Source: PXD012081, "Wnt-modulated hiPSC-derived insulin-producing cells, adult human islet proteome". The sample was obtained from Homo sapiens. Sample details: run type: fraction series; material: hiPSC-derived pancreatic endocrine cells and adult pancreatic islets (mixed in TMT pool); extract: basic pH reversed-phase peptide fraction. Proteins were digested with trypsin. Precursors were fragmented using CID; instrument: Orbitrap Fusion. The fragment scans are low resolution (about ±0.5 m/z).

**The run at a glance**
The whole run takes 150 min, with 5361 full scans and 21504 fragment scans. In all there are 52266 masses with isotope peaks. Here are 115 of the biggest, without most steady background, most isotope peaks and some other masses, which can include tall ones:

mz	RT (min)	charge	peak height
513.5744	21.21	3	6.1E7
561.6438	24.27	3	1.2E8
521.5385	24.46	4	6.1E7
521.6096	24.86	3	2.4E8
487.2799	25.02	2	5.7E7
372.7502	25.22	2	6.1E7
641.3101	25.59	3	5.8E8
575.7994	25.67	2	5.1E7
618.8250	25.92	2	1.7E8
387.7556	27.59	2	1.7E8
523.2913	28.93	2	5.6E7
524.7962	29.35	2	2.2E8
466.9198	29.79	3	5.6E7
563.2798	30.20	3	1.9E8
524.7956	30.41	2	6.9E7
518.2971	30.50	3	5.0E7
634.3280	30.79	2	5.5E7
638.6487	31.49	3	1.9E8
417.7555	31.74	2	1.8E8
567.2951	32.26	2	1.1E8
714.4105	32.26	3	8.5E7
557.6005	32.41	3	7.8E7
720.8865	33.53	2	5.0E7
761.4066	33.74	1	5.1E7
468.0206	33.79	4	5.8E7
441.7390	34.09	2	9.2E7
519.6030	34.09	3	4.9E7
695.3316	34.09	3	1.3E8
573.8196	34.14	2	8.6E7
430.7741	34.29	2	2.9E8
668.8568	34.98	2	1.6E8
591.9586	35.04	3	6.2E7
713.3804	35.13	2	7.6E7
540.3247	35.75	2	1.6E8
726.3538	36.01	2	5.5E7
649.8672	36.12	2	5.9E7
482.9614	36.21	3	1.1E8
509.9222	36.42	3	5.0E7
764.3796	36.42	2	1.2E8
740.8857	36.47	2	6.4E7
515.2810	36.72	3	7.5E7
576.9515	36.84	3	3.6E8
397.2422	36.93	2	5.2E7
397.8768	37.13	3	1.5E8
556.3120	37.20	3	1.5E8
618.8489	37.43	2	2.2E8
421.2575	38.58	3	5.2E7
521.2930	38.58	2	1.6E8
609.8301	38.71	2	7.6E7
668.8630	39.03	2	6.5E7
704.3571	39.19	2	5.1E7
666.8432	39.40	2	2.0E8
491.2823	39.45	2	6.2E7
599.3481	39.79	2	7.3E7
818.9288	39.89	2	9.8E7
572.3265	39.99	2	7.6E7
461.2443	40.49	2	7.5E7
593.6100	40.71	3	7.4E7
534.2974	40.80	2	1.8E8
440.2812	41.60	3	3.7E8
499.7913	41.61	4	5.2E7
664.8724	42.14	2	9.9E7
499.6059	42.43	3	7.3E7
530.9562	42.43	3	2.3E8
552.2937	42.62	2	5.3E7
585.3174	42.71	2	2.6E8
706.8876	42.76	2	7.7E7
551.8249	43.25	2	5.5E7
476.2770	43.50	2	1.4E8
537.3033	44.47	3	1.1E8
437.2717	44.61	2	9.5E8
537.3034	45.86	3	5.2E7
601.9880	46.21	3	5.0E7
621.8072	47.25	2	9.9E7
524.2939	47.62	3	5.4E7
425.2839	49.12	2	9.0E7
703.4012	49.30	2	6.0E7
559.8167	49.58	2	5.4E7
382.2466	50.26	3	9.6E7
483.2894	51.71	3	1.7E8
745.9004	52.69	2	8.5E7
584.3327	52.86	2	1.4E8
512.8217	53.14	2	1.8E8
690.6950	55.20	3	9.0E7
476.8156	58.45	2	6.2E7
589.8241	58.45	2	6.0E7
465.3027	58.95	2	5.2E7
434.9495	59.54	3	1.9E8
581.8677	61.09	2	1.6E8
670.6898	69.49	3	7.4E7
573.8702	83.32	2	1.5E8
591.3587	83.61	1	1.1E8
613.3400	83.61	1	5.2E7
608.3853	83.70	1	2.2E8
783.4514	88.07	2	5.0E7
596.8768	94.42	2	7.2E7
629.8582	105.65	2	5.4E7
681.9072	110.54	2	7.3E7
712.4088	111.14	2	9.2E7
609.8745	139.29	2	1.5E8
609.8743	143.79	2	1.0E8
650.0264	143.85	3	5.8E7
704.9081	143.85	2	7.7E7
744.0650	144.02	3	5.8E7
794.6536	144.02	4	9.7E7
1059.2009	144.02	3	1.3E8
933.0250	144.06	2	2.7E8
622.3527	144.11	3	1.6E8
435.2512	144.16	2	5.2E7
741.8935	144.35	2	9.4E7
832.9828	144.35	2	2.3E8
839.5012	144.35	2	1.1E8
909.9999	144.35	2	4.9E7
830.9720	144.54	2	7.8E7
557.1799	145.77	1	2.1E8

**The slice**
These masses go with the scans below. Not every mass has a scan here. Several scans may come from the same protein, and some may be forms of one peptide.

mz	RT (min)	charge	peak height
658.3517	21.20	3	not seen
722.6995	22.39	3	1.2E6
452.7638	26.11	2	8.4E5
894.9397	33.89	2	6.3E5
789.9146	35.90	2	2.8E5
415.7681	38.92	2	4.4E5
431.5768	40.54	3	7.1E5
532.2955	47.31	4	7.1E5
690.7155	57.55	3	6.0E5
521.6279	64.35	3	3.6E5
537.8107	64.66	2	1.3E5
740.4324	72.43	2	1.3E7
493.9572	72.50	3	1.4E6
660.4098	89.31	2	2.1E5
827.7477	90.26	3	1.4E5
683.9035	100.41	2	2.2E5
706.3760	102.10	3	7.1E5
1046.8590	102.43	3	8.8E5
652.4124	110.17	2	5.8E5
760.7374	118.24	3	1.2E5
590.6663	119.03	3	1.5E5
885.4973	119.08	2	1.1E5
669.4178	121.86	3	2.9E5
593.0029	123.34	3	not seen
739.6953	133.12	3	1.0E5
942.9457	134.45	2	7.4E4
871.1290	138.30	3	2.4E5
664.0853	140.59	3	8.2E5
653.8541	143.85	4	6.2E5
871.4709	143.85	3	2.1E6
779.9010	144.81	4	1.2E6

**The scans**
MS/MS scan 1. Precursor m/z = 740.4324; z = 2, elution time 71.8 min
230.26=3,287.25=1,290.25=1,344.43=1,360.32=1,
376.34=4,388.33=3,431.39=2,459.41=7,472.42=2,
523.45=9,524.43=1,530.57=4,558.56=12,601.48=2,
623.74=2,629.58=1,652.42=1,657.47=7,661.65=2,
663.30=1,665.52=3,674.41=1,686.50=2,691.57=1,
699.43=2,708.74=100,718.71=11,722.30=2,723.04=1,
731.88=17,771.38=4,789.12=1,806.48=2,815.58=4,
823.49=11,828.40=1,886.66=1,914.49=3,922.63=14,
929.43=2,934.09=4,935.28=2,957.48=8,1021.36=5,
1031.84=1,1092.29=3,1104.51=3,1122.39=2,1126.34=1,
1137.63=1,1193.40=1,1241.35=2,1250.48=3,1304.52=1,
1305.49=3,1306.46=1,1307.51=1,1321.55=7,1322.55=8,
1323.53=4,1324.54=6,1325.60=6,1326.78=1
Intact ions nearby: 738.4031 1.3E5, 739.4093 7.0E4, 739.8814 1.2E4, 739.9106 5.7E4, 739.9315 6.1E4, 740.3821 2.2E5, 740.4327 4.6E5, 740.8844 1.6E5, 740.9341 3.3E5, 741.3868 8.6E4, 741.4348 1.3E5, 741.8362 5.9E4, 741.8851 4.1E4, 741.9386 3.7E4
Shortlist: {"(tmt)-GTAVVNGEFK(tmt)": 0.99}
From: Thioredoxin-dependent peroxide reductase, mitochondrial (PRDX3, P30048)
Annotated peaks:
  376.34 y1
  388.33 b2
  459.41 b3
  523.45 y2
  524.43 y2 isotope
  530.57 a4
  558.56 b4
  657.47 b5
  771.38 b6
  806.48 y5-NH3
  823.49 y5
  922.63 y6
  957.48 b8
  1104.51 b9

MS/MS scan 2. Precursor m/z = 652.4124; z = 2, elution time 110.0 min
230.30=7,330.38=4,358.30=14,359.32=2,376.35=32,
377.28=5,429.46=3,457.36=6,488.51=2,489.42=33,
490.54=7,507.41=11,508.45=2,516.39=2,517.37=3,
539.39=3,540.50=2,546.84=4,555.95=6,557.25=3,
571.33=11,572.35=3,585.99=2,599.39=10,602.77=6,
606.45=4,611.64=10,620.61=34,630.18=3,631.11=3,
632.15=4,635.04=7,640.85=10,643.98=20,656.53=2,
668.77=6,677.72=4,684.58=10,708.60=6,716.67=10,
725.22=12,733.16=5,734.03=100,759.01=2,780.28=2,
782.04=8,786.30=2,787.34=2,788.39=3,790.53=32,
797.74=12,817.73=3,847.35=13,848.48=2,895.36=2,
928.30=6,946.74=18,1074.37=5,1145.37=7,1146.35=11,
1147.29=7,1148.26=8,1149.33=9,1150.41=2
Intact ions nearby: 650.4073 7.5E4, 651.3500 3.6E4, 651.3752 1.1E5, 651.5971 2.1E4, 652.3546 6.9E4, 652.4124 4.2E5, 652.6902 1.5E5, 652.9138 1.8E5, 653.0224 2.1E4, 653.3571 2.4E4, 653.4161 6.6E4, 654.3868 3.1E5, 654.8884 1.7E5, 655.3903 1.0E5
Shortlist: {"(tmt)-QVNILMK(tmt)": 0.99}
From: Exocyst complex component 1 (EXOC1, Q9NV70)
Annotated peaks:
  330.38 a1
  358.30 b1
  376.35 y1
  377.28 y1 isotope
  429.46 a2
  457.36 b2
  489.42 y2-H2O
  490.54 y2-H2O isotope
  507.41 y2
  508.45 y2 isotope
  571.33 b3
  572.35 b3 isotope
  620.61 y3
  656.53 a4
  684.58 b4
  716.67 y4-NH3
  797.74 b5
  847.35 y5
  848.48 y5 isotope
  946.74 y6

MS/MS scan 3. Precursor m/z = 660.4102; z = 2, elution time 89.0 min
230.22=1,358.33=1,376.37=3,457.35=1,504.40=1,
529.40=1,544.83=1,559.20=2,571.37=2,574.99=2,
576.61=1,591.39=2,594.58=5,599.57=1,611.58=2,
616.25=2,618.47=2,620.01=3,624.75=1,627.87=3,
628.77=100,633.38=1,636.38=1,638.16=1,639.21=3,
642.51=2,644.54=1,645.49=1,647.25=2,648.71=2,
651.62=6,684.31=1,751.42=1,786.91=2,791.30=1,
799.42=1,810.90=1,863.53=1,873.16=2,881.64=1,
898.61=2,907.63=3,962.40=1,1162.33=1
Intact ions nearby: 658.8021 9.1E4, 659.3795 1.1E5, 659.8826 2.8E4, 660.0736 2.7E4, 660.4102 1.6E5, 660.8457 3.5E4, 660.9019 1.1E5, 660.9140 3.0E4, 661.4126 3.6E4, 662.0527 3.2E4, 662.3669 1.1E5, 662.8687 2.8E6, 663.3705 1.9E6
Shortlist: {"(tmt)-QVNILM(ox)K(tmt)": 0.90}
From: Exocyst complex component 1 (EXOC1, Q9NV70)
Annotated peaks:
  376.37 y1
  651.62 parent-H2O²⁺

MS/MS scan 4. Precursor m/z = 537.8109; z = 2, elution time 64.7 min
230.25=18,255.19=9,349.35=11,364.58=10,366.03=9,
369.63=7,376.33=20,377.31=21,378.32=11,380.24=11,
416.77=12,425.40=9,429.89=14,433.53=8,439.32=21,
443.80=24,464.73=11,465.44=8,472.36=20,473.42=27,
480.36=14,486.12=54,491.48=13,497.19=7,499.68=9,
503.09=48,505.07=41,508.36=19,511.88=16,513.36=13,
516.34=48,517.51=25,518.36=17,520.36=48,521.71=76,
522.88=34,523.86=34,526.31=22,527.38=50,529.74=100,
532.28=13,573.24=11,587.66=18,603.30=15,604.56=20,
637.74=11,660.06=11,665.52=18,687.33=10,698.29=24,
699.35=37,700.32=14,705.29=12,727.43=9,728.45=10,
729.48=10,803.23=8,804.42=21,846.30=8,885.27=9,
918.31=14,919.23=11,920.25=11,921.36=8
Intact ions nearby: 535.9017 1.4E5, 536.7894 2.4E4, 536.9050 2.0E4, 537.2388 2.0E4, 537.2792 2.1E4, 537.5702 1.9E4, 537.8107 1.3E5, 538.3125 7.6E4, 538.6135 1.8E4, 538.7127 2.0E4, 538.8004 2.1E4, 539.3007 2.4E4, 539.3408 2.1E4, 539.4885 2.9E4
Shortlist: {"(tmt)-FPETVPR": 0.75, "none of these": 0.25}
From: Ephrin type-B receptor 4 (EPHB4, P54760), if the peptide is right
Annotated peaks:
  255.19 y2-NH3
  349.35 a1
  377.31 b1
  472.36 y4
  529.74 parent-NH3²⁺
  603.30 b3
  698.29 y6

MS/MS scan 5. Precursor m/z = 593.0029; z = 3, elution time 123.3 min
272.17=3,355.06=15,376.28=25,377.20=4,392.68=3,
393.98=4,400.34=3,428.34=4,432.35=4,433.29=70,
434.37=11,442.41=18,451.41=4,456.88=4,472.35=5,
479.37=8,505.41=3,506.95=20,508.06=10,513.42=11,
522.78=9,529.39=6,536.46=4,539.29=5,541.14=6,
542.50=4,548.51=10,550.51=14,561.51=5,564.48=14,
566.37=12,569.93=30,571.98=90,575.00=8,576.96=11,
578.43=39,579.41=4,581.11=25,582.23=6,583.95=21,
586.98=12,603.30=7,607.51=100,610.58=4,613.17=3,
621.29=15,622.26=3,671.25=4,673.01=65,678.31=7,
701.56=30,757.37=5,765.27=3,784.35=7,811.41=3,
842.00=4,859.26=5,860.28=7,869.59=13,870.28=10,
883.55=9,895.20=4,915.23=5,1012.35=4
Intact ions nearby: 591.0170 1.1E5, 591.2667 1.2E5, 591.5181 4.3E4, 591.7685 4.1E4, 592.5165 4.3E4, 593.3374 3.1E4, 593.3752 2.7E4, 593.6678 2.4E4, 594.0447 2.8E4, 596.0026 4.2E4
Shortlist: {"(tmt)-QAIELVESGGMGK(tmt)": 0.99}
From: Sodium/hydrogen exchanger 1 (SLC9A1, P19634)
Annotated peaks:
  376.28 y1
  377.20 y1 isotope
  433.29 y2
  434.37 y2 isotope
  442.41 b6²⁺
  506.95 b7²⁺
  542.50 b3
  550.51 b8²⁺
  564.48 y3
  569.93 b9-H2O²⁺
  578.43 b9²⁺
  586.98 parent-H2O³⁺
  603.30 y4-H2O
  607.51 b10²⁺
  621.29 y4
  622.26 y4 isotope
  671.25 b4
  673.01 b11²⁺
  678.31 y5
  701.56 b12²⁺ or y12-H2O²⁺
  765.27 y6
  784.35 b5
  883.55 b6

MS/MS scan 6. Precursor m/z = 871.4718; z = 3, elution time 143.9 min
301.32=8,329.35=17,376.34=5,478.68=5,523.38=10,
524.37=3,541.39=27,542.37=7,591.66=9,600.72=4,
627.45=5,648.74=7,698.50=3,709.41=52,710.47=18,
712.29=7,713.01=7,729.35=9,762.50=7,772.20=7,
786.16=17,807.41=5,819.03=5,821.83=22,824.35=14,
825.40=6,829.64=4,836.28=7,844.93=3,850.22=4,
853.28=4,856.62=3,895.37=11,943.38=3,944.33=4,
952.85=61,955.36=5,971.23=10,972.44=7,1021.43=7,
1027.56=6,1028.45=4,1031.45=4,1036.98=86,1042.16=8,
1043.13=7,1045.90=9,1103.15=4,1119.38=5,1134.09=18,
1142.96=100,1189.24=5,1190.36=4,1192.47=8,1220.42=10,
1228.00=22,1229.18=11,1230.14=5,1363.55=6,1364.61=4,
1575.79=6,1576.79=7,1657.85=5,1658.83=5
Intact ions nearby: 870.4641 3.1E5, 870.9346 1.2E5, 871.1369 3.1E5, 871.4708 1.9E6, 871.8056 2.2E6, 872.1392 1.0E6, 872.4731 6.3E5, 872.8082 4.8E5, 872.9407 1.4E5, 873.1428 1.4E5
Shortlist: {"(tmt)-VPDGK(tmt)PENQFAFN(deam)GEFK(tmt)": 0.98}
From: Inorganic pyrophosphatase 2, mitochondrial (PPA2, Q9H2U2)
Annotated peaks:
  301.32 a1
  329.35 b1
  376.34 y1
  523.38 y2
  524.37 y2 isotope
  541.39 b3
  542.37 b3 isotope
  591.66 b7²⁺
  709.41 y4
  710.47 y4 isotope
  786.16 b10²⁺
  807.41 y5-NH3
  821.83 b11²⁺
  824.35 y5
  825.40 y5 isotope
  829.64 y12²⁺
  895.37 b12²⁺
  952.85 b13²⁺
  971.23 y6
  1027.56 y14-H2O²⁺
  1036.98 y14²⁺
  1045.90 b15²⁺
  1119.38 b16²⁺
  1142.96 y16²⁺
  1657.85 y12
  1658.83 y12 isotope

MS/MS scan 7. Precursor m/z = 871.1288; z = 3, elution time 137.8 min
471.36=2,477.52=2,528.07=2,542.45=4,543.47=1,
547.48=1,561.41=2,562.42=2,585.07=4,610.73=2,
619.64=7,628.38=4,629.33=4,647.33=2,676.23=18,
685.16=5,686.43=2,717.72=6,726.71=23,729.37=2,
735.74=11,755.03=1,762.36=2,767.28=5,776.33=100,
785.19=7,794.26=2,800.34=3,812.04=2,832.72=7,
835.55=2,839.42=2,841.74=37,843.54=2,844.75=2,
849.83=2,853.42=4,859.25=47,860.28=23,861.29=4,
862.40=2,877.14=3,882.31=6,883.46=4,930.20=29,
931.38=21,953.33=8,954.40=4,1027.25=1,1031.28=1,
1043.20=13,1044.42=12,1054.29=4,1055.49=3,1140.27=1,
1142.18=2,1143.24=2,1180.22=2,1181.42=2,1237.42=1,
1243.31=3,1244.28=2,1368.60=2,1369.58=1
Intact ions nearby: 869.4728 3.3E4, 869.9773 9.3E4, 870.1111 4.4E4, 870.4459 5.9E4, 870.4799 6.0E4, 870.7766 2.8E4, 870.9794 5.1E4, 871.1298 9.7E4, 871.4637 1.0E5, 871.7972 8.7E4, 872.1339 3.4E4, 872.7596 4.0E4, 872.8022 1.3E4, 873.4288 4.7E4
Shortlist: {"(tmt)-QIASGPVATGGSITVLAPDSC(cam)QPR": 0.99}
Annotated peaks:
  628.38 b12²⁺
  629.33 b4
  676.23 b13-H2O²⁺ or b13-NH3²⁺
  726.71 b14-H2O²⁺ or b14-NH3²⁺
  735.74 b14²⁺
  776.33 b15-H2O²⁺ or b15-NH3²⁺
  841.74 b16²⁺
  859.25 y7
  860.28 y7 isotope
  882.31 b7
  883.46 b7 isotope
  930.20 y8
  931.38 y8 isotope
  953.33 b8
  954.40 b8 isotope
  1043.20 y9
  1054.29 b9
  1055.49 b9 isotope
  1243.31 y11
  1244.28 y11 isotope

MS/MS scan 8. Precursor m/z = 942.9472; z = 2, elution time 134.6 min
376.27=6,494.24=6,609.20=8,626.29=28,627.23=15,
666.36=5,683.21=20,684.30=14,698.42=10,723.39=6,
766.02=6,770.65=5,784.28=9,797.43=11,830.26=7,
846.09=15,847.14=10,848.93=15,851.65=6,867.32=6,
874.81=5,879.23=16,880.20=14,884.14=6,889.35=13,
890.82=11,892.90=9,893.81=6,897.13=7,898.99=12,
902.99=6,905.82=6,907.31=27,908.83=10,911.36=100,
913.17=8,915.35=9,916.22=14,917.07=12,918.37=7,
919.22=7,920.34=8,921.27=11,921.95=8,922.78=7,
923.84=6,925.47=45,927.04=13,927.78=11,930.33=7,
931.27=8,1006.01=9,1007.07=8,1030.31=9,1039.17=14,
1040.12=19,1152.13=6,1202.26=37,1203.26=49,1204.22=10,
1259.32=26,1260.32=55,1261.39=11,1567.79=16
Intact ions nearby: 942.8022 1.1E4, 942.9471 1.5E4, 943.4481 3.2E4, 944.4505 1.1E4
Shortlist: {"(tmt)-VYGGC(cam)LC(cam)YGPPIENG": 0.50, "none of these": 0.50}
From: Threonine--tRNA ligase 1, cytoplasmic (TARS1, P26639), if the peptide is right
Annotated peaks:
  609.20 y6-NH3
  626.29 y6
  627.23 y6 isotope
  683.21 y7
  766.02 b5
  846.09 y8
  847.14 y8 isotope
  879.23 b6
  1006.01 y9
  1039.17 b7
  1202.26 b8
  1259.32 b9

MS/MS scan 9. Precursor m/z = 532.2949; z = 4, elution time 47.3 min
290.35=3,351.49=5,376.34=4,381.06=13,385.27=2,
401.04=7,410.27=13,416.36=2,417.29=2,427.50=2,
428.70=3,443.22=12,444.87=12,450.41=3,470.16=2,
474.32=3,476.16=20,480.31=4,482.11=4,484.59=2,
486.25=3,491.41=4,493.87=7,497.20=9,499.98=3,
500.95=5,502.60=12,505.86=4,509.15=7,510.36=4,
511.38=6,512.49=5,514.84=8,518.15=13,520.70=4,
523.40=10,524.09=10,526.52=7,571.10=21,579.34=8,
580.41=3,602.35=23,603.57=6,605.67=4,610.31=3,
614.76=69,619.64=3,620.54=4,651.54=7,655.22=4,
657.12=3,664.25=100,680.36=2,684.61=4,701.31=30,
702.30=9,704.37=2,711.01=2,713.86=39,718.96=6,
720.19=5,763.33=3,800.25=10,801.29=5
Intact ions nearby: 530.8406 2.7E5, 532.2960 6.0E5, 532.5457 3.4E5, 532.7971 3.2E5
Shortlist: {"(tmt)-DEQVVVSHDENLK(tmt)R": 0.99}
From: Lysophospholipase D GDPD1 (GDPD1, Q8N9F7)
Annotated peaks:
  381.06 y7³⁺
  443.22 y9³⁺
  444.87 y5²⁺
  474.32 b2
  476.16 y10³⁺
  571.10 y7²⁺
  602.35 b3
  614.76 y8²⁺
  664.25 y9²⁺
  701.31 b4
  702.30 b4 isotope
  713.86 y10²⁺
  800.25 b5
  801.29 b5 isotope

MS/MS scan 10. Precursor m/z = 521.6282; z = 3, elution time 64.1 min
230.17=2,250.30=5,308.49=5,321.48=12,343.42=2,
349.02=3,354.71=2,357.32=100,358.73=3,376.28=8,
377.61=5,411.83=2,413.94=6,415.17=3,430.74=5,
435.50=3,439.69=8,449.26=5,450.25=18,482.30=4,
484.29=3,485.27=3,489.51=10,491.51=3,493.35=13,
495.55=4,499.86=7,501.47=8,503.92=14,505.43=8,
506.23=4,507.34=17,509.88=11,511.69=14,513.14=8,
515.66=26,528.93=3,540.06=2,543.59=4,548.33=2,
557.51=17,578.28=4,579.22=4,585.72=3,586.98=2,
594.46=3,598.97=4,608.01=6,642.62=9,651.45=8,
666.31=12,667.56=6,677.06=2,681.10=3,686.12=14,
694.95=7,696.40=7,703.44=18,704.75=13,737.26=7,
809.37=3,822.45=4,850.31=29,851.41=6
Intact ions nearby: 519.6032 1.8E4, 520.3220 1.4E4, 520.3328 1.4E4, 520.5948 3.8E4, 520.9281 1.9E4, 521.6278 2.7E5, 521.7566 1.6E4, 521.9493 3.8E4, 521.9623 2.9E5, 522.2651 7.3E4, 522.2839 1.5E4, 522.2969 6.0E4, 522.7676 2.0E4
Shortlist: {"(tmt)-IRVDLASETSSR": 0.99}
From: RNA-binding protein 34 (RBM34, P42696)
Annotated peaks:
  349.02 y3
  357.32 b4²⁺
  450.25 y4
  515.66 parent-H2O³⁺
  557.51 b8²⁺
  642.62 b10-H2O²⁺
  651.45 b10²⁺
  666.31 y6
  686.12 b11-H2O²⁺
  737.26 y7
  850.31 y8
  851.41 y8 isotope

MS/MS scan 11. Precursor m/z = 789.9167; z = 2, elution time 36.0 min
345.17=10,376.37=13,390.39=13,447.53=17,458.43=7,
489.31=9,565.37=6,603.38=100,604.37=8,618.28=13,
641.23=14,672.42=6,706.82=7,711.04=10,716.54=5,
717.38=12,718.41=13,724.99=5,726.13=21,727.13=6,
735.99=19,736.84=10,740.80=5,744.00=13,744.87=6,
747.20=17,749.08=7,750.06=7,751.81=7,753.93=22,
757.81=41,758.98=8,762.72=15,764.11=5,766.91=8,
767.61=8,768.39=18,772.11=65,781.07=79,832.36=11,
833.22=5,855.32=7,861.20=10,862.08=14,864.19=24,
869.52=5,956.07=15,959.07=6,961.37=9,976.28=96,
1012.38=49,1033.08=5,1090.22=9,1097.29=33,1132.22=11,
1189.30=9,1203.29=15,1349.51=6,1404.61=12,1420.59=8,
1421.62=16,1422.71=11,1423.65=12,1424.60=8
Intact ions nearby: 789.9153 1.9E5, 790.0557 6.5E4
Shortlist: {"(tmt)-C(cam)VEENN(deam)GVAK(tmt)": 0.98}
From: Neutral amino acid transporter B(0) (SLC1A5, Q15758)
Annotated peaks:
  376.37 y1
  390.39 b1
  447.53 y2
  489.31 b2
  603.38 y4
  604.37 y4 isotope
  618.28 b3
  718.41 y5
  747.20 b4
  781.07 parent-H2O²⁺
  832.36 y6
  833.22 y6 isotope
  861.20 b5
  961.37 y7
  976.28 b6

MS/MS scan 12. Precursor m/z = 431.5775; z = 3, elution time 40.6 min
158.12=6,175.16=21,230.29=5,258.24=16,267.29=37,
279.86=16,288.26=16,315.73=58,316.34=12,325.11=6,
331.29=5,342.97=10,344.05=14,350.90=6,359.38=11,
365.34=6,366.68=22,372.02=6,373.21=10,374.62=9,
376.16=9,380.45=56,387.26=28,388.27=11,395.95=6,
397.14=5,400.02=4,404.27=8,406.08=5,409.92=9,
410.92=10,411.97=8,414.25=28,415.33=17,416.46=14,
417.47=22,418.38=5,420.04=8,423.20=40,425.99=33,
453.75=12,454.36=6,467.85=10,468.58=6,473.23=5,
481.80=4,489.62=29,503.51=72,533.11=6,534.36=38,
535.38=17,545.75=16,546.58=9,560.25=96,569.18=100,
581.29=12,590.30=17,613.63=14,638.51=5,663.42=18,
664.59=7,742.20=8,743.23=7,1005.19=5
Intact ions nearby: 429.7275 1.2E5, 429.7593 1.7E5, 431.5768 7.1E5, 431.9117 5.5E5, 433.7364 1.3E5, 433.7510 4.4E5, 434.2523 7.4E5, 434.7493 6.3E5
Shortlist: {"(tmt)-ERDEFVIR": 0.99}
From: Proline-rich protein 12 (PRR12, Q9ULL5)
Annotated peaks:
  158.12 y1-NH3
  175.16 y1
  258.24 b2²⁺
  288.26 y2
  315.73 b3²⁺
  331.29 a1
  359.38 b1
  380.45 b4²⁺
  387.26 y3
  425.99 parent-H2O³⁺
  453.75 b5²⁺
  467.85 y7²⁺
  503.51 b6²⁺
  534.36 y4
  535.38 y4 isotope
  560.25 b7²⁺
  663.42 y5
  664.59 y5 isotope

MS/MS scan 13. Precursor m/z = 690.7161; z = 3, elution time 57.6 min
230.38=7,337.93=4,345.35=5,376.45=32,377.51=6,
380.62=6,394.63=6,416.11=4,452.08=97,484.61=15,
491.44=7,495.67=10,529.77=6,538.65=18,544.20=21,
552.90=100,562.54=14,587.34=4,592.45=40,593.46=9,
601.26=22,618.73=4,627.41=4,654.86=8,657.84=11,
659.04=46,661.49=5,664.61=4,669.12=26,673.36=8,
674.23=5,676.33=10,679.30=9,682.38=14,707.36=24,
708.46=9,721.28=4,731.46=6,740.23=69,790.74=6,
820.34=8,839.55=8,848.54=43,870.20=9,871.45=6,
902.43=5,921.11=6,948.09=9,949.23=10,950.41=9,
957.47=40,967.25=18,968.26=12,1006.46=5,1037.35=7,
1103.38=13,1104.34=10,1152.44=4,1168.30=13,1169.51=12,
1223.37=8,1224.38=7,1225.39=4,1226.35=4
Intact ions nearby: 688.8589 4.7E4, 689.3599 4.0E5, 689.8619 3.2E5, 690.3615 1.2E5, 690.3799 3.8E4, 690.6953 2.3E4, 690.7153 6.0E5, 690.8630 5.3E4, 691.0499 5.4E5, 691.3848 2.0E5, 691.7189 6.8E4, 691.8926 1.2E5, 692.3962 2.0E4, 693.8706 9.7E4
Shortlist: {"(tmt)-K(tmt)SIDSNPYDTDK(tmt)": 0.99}
From: Vesicle-fusing ATPase (NSF, P46459)
Annotated peaks:
  376.45 y1
  377.51 y1 isotope
  452.08 b4²⁺
  484.61 y6²⁺
  495.67 b5²⁺
  587.34 b1
  592.45 y3
  593.46 y3 isotope
  601.26 b7²⁺
  673.36 b8-H2O²⁺
  682.38 b8²⁺
  707.36 y4
  708.46 y4 isotope
  740.23 b9²⁺
  870.20 y5
  902.43 b4
  967.25 y6
  968.26 y6 isotope
  1103.38 b6
  1104.34 b6 isotope
  1168.30 y8

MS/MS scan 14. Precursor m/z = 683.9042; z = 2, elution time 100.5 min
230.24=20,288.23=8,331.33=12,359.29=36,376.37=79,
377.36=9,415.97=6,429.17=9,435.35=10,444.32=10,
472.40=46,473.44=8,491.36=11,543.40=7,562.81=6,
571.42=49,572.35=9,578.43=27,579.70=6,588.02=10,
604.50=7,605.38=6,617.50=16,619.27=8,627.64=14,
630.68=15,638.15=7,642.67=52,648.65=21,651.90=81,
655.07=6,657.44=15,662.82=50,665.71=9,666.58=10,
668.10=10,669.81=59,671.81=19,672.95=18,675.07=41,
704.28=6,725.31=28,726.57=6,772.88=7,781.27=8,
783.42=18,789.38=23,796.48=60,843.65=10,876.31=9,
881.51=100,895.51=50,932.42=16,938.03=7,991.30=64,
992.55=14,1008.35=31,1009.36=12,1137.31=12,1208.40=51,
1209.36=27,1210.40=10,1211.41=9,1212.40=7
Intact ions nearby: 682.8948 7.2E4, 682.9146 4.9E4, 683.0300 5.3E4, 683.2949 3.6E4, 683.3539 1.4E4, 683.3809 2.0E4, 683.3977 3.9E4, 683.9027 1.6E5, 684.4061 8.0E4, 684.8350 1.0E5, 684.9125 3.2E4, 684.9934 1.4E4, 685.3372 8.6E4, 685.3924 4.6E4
Shortlist: {"(tmt)-EIVAFSDK(tmt)": 0.99}
From: Thioredoxin-dependent peroxide reductase, mitochondrial (PRDX3, P30048)
Annotated peaks:
  331.33 a1
  359.29 b1
  376.37 y1
  377.36 y1 isotope
  444.32 a2
  472.40 b2
  473.44 b2 isotope
  491.36 y2
  543.40 a3
  571.42 b3
  572.35 b3 isotope
  578.43 y3
  642.67 b4
  675.07 parent-H2O²⁺
  725.31 y4
  789.38 b5
  796.48 y5
  895.51 y6
  1008.35 y7
  1009.36 y7 isotope

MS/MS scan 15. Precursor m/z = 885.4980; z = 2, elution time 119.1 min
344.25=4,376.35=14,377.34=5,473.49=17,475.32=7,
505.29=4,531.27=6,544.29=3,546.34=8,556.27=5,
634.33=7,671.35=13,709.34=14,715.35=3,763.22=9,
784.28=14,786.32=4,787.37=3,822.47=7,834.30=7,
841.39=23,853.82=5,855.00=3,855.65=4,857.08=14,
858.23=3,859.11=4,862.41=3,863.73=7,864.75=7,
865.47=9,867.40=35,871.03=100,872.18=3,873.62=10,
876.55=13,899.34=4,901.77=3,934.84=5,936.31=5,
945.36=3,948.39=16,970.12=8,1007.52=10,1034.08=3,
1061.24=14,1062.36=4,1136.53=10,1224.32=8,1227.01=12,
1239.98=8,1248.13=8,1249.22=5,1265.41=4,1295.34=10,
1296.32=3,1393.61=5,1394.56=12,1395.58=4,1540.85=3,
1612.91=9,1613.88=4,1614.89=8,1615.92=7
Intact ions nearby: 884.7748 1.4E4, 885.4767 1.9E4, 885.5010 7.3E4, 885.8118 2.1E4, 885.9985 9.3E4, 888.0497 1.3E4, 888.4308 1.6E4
Shortlist: {"(tmt)-FQEEANIYAVK(tmt)": 0.99}
From: Pre-B-cell leukemia transcription factor 2 (PBX2, P40425)
Annotated peaks:
  376.35 y1
  475.32 y2
  505.29 b2
  546.34 y3
  634.33 b3
  709.34 y4
  763.22 b4
  822.47 y5
  834.30 b5
  876.55 parent-H2O²⁺
  948.39 b6
  1007.52 y7
  1061.24 b7
  1062.36 b7 isotope
  1136.53 y8
  1224.32 b8
  1295.34 b9
  1296.32 b9 isotope
  1393.61 y10
  1394.56 b10
  1395.58 b10 isotope

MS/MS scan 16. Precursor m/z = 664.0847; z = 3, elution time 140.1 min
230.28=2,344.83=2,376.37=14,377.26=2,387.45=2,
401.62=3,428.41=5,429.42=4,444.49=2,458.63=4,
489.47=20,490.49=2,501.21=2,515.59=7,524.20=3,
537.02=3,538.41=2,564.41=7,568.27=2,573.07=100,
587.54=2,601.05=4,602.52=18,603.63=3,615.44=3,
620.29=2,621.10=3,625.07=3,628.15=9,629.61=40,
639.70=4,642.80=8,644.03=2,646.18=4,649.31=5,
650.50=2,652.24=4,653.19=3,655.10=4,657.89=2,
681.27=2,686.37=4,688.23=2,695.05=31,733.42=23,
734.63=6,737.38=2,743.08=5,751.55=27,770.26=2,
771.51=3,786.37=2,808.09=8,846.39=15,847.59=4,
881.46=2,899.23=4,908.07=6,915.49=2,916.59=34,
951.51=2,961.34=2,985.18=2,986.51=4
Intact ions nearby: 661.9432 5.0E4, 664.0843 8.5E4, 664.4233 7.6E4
Shortlist: {"(tmt)-K(tmt)TLNNDIMLIK(tmt)": 0.99}
From: Serine protease 1 (PRSS1, P07477)
Annotated peaks:
  376.37 y1
  377.26 y1 isotope
  489.47 y2
  490.49 y2 isotope
  515.59 b5²⁺
  538.41 y7²⁺
  573.07 b6²⁺
  587.54 b1
  602.52 y3
  603.63 y3 isotope
  629.61 b7²⁺
  642.80 y9-H2O²⁺
  652.24 y9²⁺
  695.05 b8²⁺
  733.42 y4
  751.55 b9²⁺
  808.09 b10²⁺
  846.39 y5

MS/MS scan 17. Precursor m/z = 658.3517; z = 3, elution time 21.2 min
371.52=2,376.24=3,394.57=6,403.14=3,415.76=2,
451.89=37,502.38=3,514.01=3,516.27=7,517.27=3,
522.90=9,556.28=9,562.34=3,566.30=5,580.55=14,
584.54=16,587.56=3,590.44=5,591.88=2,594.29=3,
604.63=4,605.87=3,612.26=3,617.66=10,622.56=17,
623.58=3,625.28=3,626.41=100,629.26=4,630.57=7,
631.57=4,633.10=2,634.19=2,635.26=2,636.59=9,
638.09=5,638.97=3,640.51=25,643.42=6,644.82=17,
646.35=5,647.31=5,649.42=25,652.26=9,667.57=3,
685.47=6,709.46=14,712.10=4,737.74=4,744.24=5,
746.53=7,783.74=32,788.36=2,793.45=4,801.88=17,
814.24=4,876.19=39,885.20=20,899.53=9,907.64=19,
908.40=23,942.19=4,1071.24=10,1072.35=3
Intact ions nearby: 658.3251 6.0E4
Shortlist: {"(tmt)-K(tmt)AEDEQEEGQPVR": 0.99}
From: Interleukin-1 receptor-associated kinase-like 2 (IRAK2, O43187)
Annotated peaks:
  451.89 b4²⁺
  556.28 y5
  580.55 b6²⁺
  587.56 b1
  630.57 a2
  640.51 b2-H2O
  644.82 b7²⁺
  649.42 y11-H2O²⁺
  709.46 b8²⁺
  801.88 b10²⁺

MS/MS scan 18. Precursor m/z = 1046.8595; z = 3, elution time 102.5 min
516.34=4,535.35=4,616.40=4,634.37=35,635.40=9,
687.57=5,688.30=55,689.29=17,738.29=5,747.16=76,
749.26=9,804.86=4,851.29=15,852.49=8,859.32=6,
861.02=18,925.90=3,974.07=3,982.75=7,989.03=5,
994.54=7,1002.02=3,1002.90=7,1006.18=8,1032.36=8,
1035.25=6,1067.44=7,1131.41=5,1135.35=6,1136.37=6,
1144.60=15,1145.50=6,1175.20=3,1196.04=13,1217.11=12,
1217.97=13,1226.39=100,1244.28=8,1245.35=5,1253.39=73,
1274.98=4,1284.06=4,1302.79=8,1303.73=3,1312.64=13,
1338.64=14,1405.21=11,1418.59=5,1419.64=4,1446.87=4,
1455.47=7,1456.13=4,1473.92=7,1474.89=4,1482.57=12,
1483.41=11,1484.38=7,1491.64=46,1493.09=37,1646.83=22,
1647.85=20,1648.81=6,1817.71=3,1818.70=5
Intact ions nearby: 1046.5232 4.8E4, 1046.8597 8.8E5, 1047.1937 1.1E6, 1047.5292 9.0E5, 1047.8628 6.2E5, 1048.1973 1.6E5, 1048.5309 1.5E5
Shortlist: {"(tmt)-TGQGDYPLNNELDK(tmt)EQEDVASTTR": 0.99}
From: E3 UFM1-protein ligase 1 (UFL1, O94874)
Annotated peaks:
  516.34 b3
  535.35 y5
  616.40 y6-H2O
  634.37 y6
  635.40 y6 isotope
  688.30 b5
  689.29 b5 isotope
  747.16 y11²⁺
  749.26 y7
  851.29 b6
  861.02 y13²⁺
  982.75 y15²⁺
  1006.18 y9
  1131.41 b16²⁺
  1144.60 y18²⁺
  1196.04 b17²⁺
  1217.11 y19-H2O²⁺
  1226.39 y19²⁺
  1244.28 b18-H2O²⁺
  1253.39 b18²⁺
  1302.79 b19²⁺
  1338.64 b20²⁺
  1418.59 b11
  1419.64 b11 isotope
  1482.57 b23²⁺
  1493.09 y11
  1646.83 b13
  1647.85 b13 isotope

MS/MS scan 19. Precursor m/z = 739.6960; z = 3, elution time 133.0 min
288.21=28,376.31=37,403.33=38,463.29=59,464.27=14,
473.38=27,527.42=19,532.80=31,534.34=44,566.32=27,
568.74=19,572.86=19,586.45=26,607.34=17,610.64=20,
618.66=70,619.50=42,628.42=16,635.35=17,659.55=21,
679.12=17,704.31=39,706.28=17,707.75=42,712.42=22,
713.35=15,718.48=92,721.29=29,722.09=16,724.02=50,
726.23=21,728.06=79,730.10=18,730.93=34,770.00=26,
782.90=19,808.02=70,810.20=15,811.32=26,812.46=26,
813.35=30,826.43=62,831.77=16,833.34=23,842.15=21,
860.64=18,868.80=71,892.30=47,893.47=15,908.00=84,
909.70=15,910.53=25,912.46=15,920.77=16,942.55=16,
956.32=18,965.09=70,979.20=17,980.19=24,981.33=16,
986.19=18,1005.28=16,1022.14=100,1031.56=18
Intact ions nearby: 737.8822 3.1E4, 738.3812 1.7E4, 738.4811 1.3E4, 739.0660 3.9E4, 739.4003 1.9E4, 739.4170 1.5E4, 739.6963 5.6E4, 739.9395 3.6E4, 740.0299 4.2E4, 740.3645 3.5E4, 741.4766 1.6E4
Shortlist: {"(tmt)-LLATGQEDSSC(cam)M(ox)LYDIR": 0.90}
From: WD repeat-containing protein 47 (WDR47, O94967)
Annotated peaks:
  288.21 y2
  403.33 y3
  527.42 b3
  566.32 y4
  572.86 b9²⁺
  607.34 b10-H2O²⁺
  628.42 b4
  770.00 b12²⁺
  826.43 y6
  908.00 b14²⁺
  942.55 b7
  1022.14 b16²⁺

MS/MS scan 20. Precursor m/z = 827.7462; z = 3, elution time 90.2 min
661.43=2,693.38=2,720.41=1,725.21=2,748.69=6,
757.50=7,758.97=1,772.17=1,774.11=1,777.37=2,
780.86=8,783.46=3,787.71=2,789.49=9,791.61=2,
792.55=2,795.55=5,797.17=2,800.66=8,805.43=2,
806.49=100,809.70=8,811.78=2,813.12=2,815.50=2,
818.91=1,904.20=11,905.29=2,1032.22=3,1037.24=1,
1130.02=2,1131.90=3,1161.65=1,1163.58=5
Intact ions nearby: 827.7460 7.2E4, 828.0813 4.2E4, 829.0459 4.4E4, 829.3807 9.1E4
Shortlist: {"(tmt)-NTSEQDQPMGGWEM(ox)IRK(tmt)": 0.70, "(tmt)-NTSEQDQPM(ox)GGWEMIRK(tmt)": 0.20}
From: Lamin-B1 (LMNB1, P20700)
Annotated peaks (top candidate):
  661.43 b4
  789.49 b5 or y11²⁺
  904.20 b6
  905.29 b6 isotope

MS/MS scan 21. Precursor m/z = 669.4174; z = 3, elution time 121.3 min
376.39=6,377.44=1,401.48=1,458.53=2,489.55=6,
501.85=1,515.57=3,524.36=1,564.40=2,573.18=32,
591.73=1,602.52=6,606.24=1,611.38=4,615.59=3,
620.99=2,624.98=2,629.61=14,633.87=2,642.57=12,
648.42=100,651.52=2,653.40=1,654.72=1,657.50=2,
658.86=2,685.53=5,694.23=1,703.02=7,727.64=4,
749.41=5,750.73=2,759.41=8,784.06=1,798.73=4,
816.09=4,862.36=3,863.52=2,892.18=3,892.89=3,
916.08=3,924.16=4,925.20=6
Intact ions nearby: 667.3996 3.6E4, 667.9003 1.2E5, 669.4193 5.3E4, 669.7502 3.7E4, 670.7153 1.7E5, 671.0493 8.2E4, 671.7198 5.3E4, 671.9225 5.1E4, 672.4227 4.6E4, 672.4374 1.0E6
Compared with scan 16, the neutral mass is about 16.00 Da heavier. Recurring here: scan 16's b5²⁺, b6²⁺, b7²⁺, y1 and y3. Moved by the same mass, divided by the ion's charge: scan 16's b8²⁺ to 703.02, b10²⁺ to 816.09, y4 to 749.41.
Shortlist: {"(tmt)-K(tmt)TLNNDIM(ox)LIK(tmt)": 0.99}
From: Serine protease 1 (PRSS1, P07477)
Annotated peaks:
  376.39 y1
  377.44 y1 isotope
  515.57 b5²⁺
  573.18 b6²⁺
  602.52 y3
  629.61 b7²⁺
  703.02 b8²⁺
  749.41 y4
  816.09 b10²⁺

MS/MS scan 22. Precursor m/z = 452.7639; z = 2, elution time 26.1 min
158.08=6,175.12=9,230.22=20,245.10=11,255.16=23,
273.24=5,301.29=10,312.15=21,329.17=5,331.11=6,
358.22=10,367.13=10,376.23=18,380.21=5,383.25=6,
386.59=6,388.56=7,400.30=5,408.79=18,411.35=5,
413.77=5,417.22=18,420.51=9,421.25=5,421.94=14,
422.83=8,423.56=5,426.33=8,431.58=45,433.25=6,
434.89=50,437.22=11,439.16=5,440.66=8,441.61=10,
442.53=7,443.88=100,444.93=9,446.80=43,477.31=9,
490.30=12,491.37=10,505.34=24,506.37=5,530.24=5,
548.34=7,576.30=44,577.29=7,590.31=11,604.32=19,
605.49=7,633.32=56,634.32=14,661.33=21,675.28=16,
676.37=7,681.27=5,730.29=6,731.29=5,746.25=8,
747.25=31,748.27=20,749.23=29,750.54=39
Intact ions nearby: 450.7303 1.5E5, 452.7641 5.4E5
Shortlist: {"(tmt)-AGFAGPR": 0.99}
From: Delta-like protein 3 (DLL3, Q9NYJ7)
Annotated peaks:
  158.08 y1-NH3
  175.12 y1
  255.16 y2-NH3
  273.24 a1
  301.29 b1
  312.15 y3-NH3
  329.17 y3
  358.22 b2
  383.25 y4-NH3
  400.30 y4
  443.88 parent-H2O²⁺
  477.31 a3
  505.34 b3
  506.37 b3 isotope
  530.24 y5-NH3
  548.34 a4
  576.30 b4
  577.29 b4 isotope
  604.32 y6
  605.49 y6 isotope
  633.32 b5
  634.32 b5 isotope
  730.29 b6

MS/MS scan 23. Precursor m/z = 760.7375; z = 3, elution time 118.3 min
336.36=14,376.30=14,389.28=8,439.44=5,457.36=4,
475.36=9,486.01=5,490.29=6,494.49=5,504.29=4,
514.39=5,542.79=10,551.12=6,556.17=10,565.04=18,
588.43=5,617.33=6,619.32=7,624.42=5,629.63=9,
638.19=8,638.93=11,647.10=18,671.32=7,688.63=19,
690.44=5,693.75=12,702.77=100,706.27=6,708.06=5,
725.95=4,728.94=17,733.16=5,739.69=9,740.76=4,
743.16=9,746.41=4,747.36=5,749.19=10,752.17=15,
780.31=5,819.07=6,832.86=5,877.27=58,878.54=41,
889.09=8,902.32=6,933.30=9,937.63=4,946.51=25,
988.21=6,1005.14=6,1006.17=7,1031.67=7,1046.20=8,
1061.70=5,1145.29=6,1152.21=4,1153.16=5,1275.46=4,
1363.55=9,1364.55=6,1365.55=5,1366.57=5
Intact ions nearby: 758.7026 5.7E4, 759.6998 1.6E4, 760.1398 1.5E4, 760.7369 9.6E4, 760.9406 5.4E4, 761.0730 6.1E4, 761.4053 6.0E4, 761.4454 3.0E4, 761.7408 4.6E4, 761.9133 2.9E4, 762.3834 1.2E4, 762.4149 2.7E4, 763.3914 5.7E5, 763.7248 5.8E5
Shortlist: {"(tmt)-RVADGGGAGGTFQPYLDTLR": 0.99}
From: Signal recognition particle receptor subunit beta (SRPRB, Q9Y5M8)
Annotated peaks:
  336.36 b4²⁺
  389.28 y3
  504.29 y4
  514.39 b10²⁺
  556.17 b3
  565.04 b11²⁺
  617.33 y5
  629.63 b12-NH3²⁺ or b12-H2O²⁺
  638.19 b12²⁺
  671.32 b4
  693.75 b13-NH3²⁺ or b13-H2O²⁺
  702.77 b13²⁺
  739.69 y14-NH3²⁺ or y14-H2O²⁺
  780.31 y6
  877.27 y7
  946.51 b17²⁺
  1275.46 b12

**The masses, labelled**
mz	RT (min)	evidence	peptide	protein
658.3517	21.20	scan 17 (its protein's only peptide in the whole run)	(tmt)-K(tmt)AEDEQEEGQPVR	IRAK2 (rests on one peptide)
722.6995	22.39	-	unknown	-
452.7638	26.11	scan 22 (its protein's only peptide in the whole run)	(tmt)-AGFAGPR	DLL3 (rests on one peptide)
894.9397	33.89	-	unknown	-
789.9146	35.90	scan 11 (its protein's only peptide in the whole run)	(tmt)-C(cam)VEENN(deam)GVAK(tmt)	SLC1A5 (rests on one peptide)
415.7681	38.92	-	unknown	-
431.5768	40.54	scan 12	(tmt)-ERDEFVIR	PRR12
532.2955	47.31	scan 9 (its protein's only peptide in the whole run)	(tmt)-DEQVVVSHDENLK(tmt)R	GDPD1 (rests on one peptide)
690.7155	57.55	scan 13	(tmt)-K(tmt)SIDSNPYDTDK(tmt)	NSF
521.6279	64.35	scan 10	(tmt)-IRVDLASETSSR	RBM34
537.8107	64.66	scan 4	(tmt)-FPETVPR (uncertain)	EPHB4, if the peptide is right
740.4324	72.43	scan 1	(tmt)-GTAVVNGEFK(tmt)	PRDX3
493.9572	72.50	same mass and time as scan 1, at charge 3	(tmt)-GTAVVNGEFK(tmt)	PRDX3
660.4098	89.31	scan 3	(tmt)-QVNILM(ox)K(tmt)	EXOC1
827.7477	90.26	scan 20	(tmt)-NTSEQDQPMGGWEM(ox)IRK(tmt) (site uncertain)	LMNB1
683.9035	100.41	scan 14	(tmt)-EIVAFSDK(tmt)	PRDX3
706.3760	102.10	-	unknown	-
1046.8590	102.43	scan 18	(tmt)-TGQGDYPLNNELDK(tmt)EQEDVASTTR	UFL1
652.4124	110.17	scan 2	(tmt)-QVNILMK(tmt)	EXOC1
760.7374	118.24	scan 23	(tmt)-RVADGGGAGGTFQPYLDTLR	SRPRB
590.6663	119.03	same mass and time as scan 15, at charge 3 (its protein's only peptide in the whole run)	(tmt)-FQEEANIYAVK(tmt)	PBX2 (rests on one peptide)
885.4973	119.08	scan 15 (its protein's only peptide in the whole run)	(tmt)-FQEEANIYAVK(tmt)	PBX2 (rests on one peptide)
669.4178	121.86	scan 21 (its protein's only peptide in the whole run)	(tmt)-K(tmt)TLNNDIM(ox)LIK(tmt)	PRSS1 (rests on one peptide)
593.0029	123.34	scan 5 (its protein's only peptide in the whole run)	(tmt)-QAIELVESGGMGK(tmt)	SLC9A1 (rests on one peptide)
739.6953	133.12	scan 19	(tmt)-LLATGQEDSSC(cam)M(ox)LYDIR	WDR47
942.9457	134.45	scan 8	(tmt)-VYGGC(cam)LC(cam)YGPPIENG (uncertain)	TARS1, if the peptide is right
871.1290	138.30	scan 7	(tmt)-QIASGPVATGGSITVLAPDSC(cam)QPR	-
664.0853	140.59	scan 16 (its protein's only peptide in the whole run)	(tmt)-K(tmt)TLNNDIMLIK(tmt)	PRSS1 (rests on one peptide)
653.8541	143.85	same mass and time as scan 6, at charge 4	(tmt)-VPDGK(tmt)PENQFAFN(deam)GEFK(tmt)	PPA2
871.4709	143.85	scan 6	(tmt)-VPDGK(tmt)PENQFAFN(deam)GEFK(tmt)	PPA2
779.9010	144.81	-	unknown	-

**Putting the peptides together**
- Scans 1 and 14: 2 peptides of Thioredoxin-dependent peroxide reductase, mitochondrial (PRDX3, P30048). These scans cover residues 74-83 and 111-118 of its 256 residues.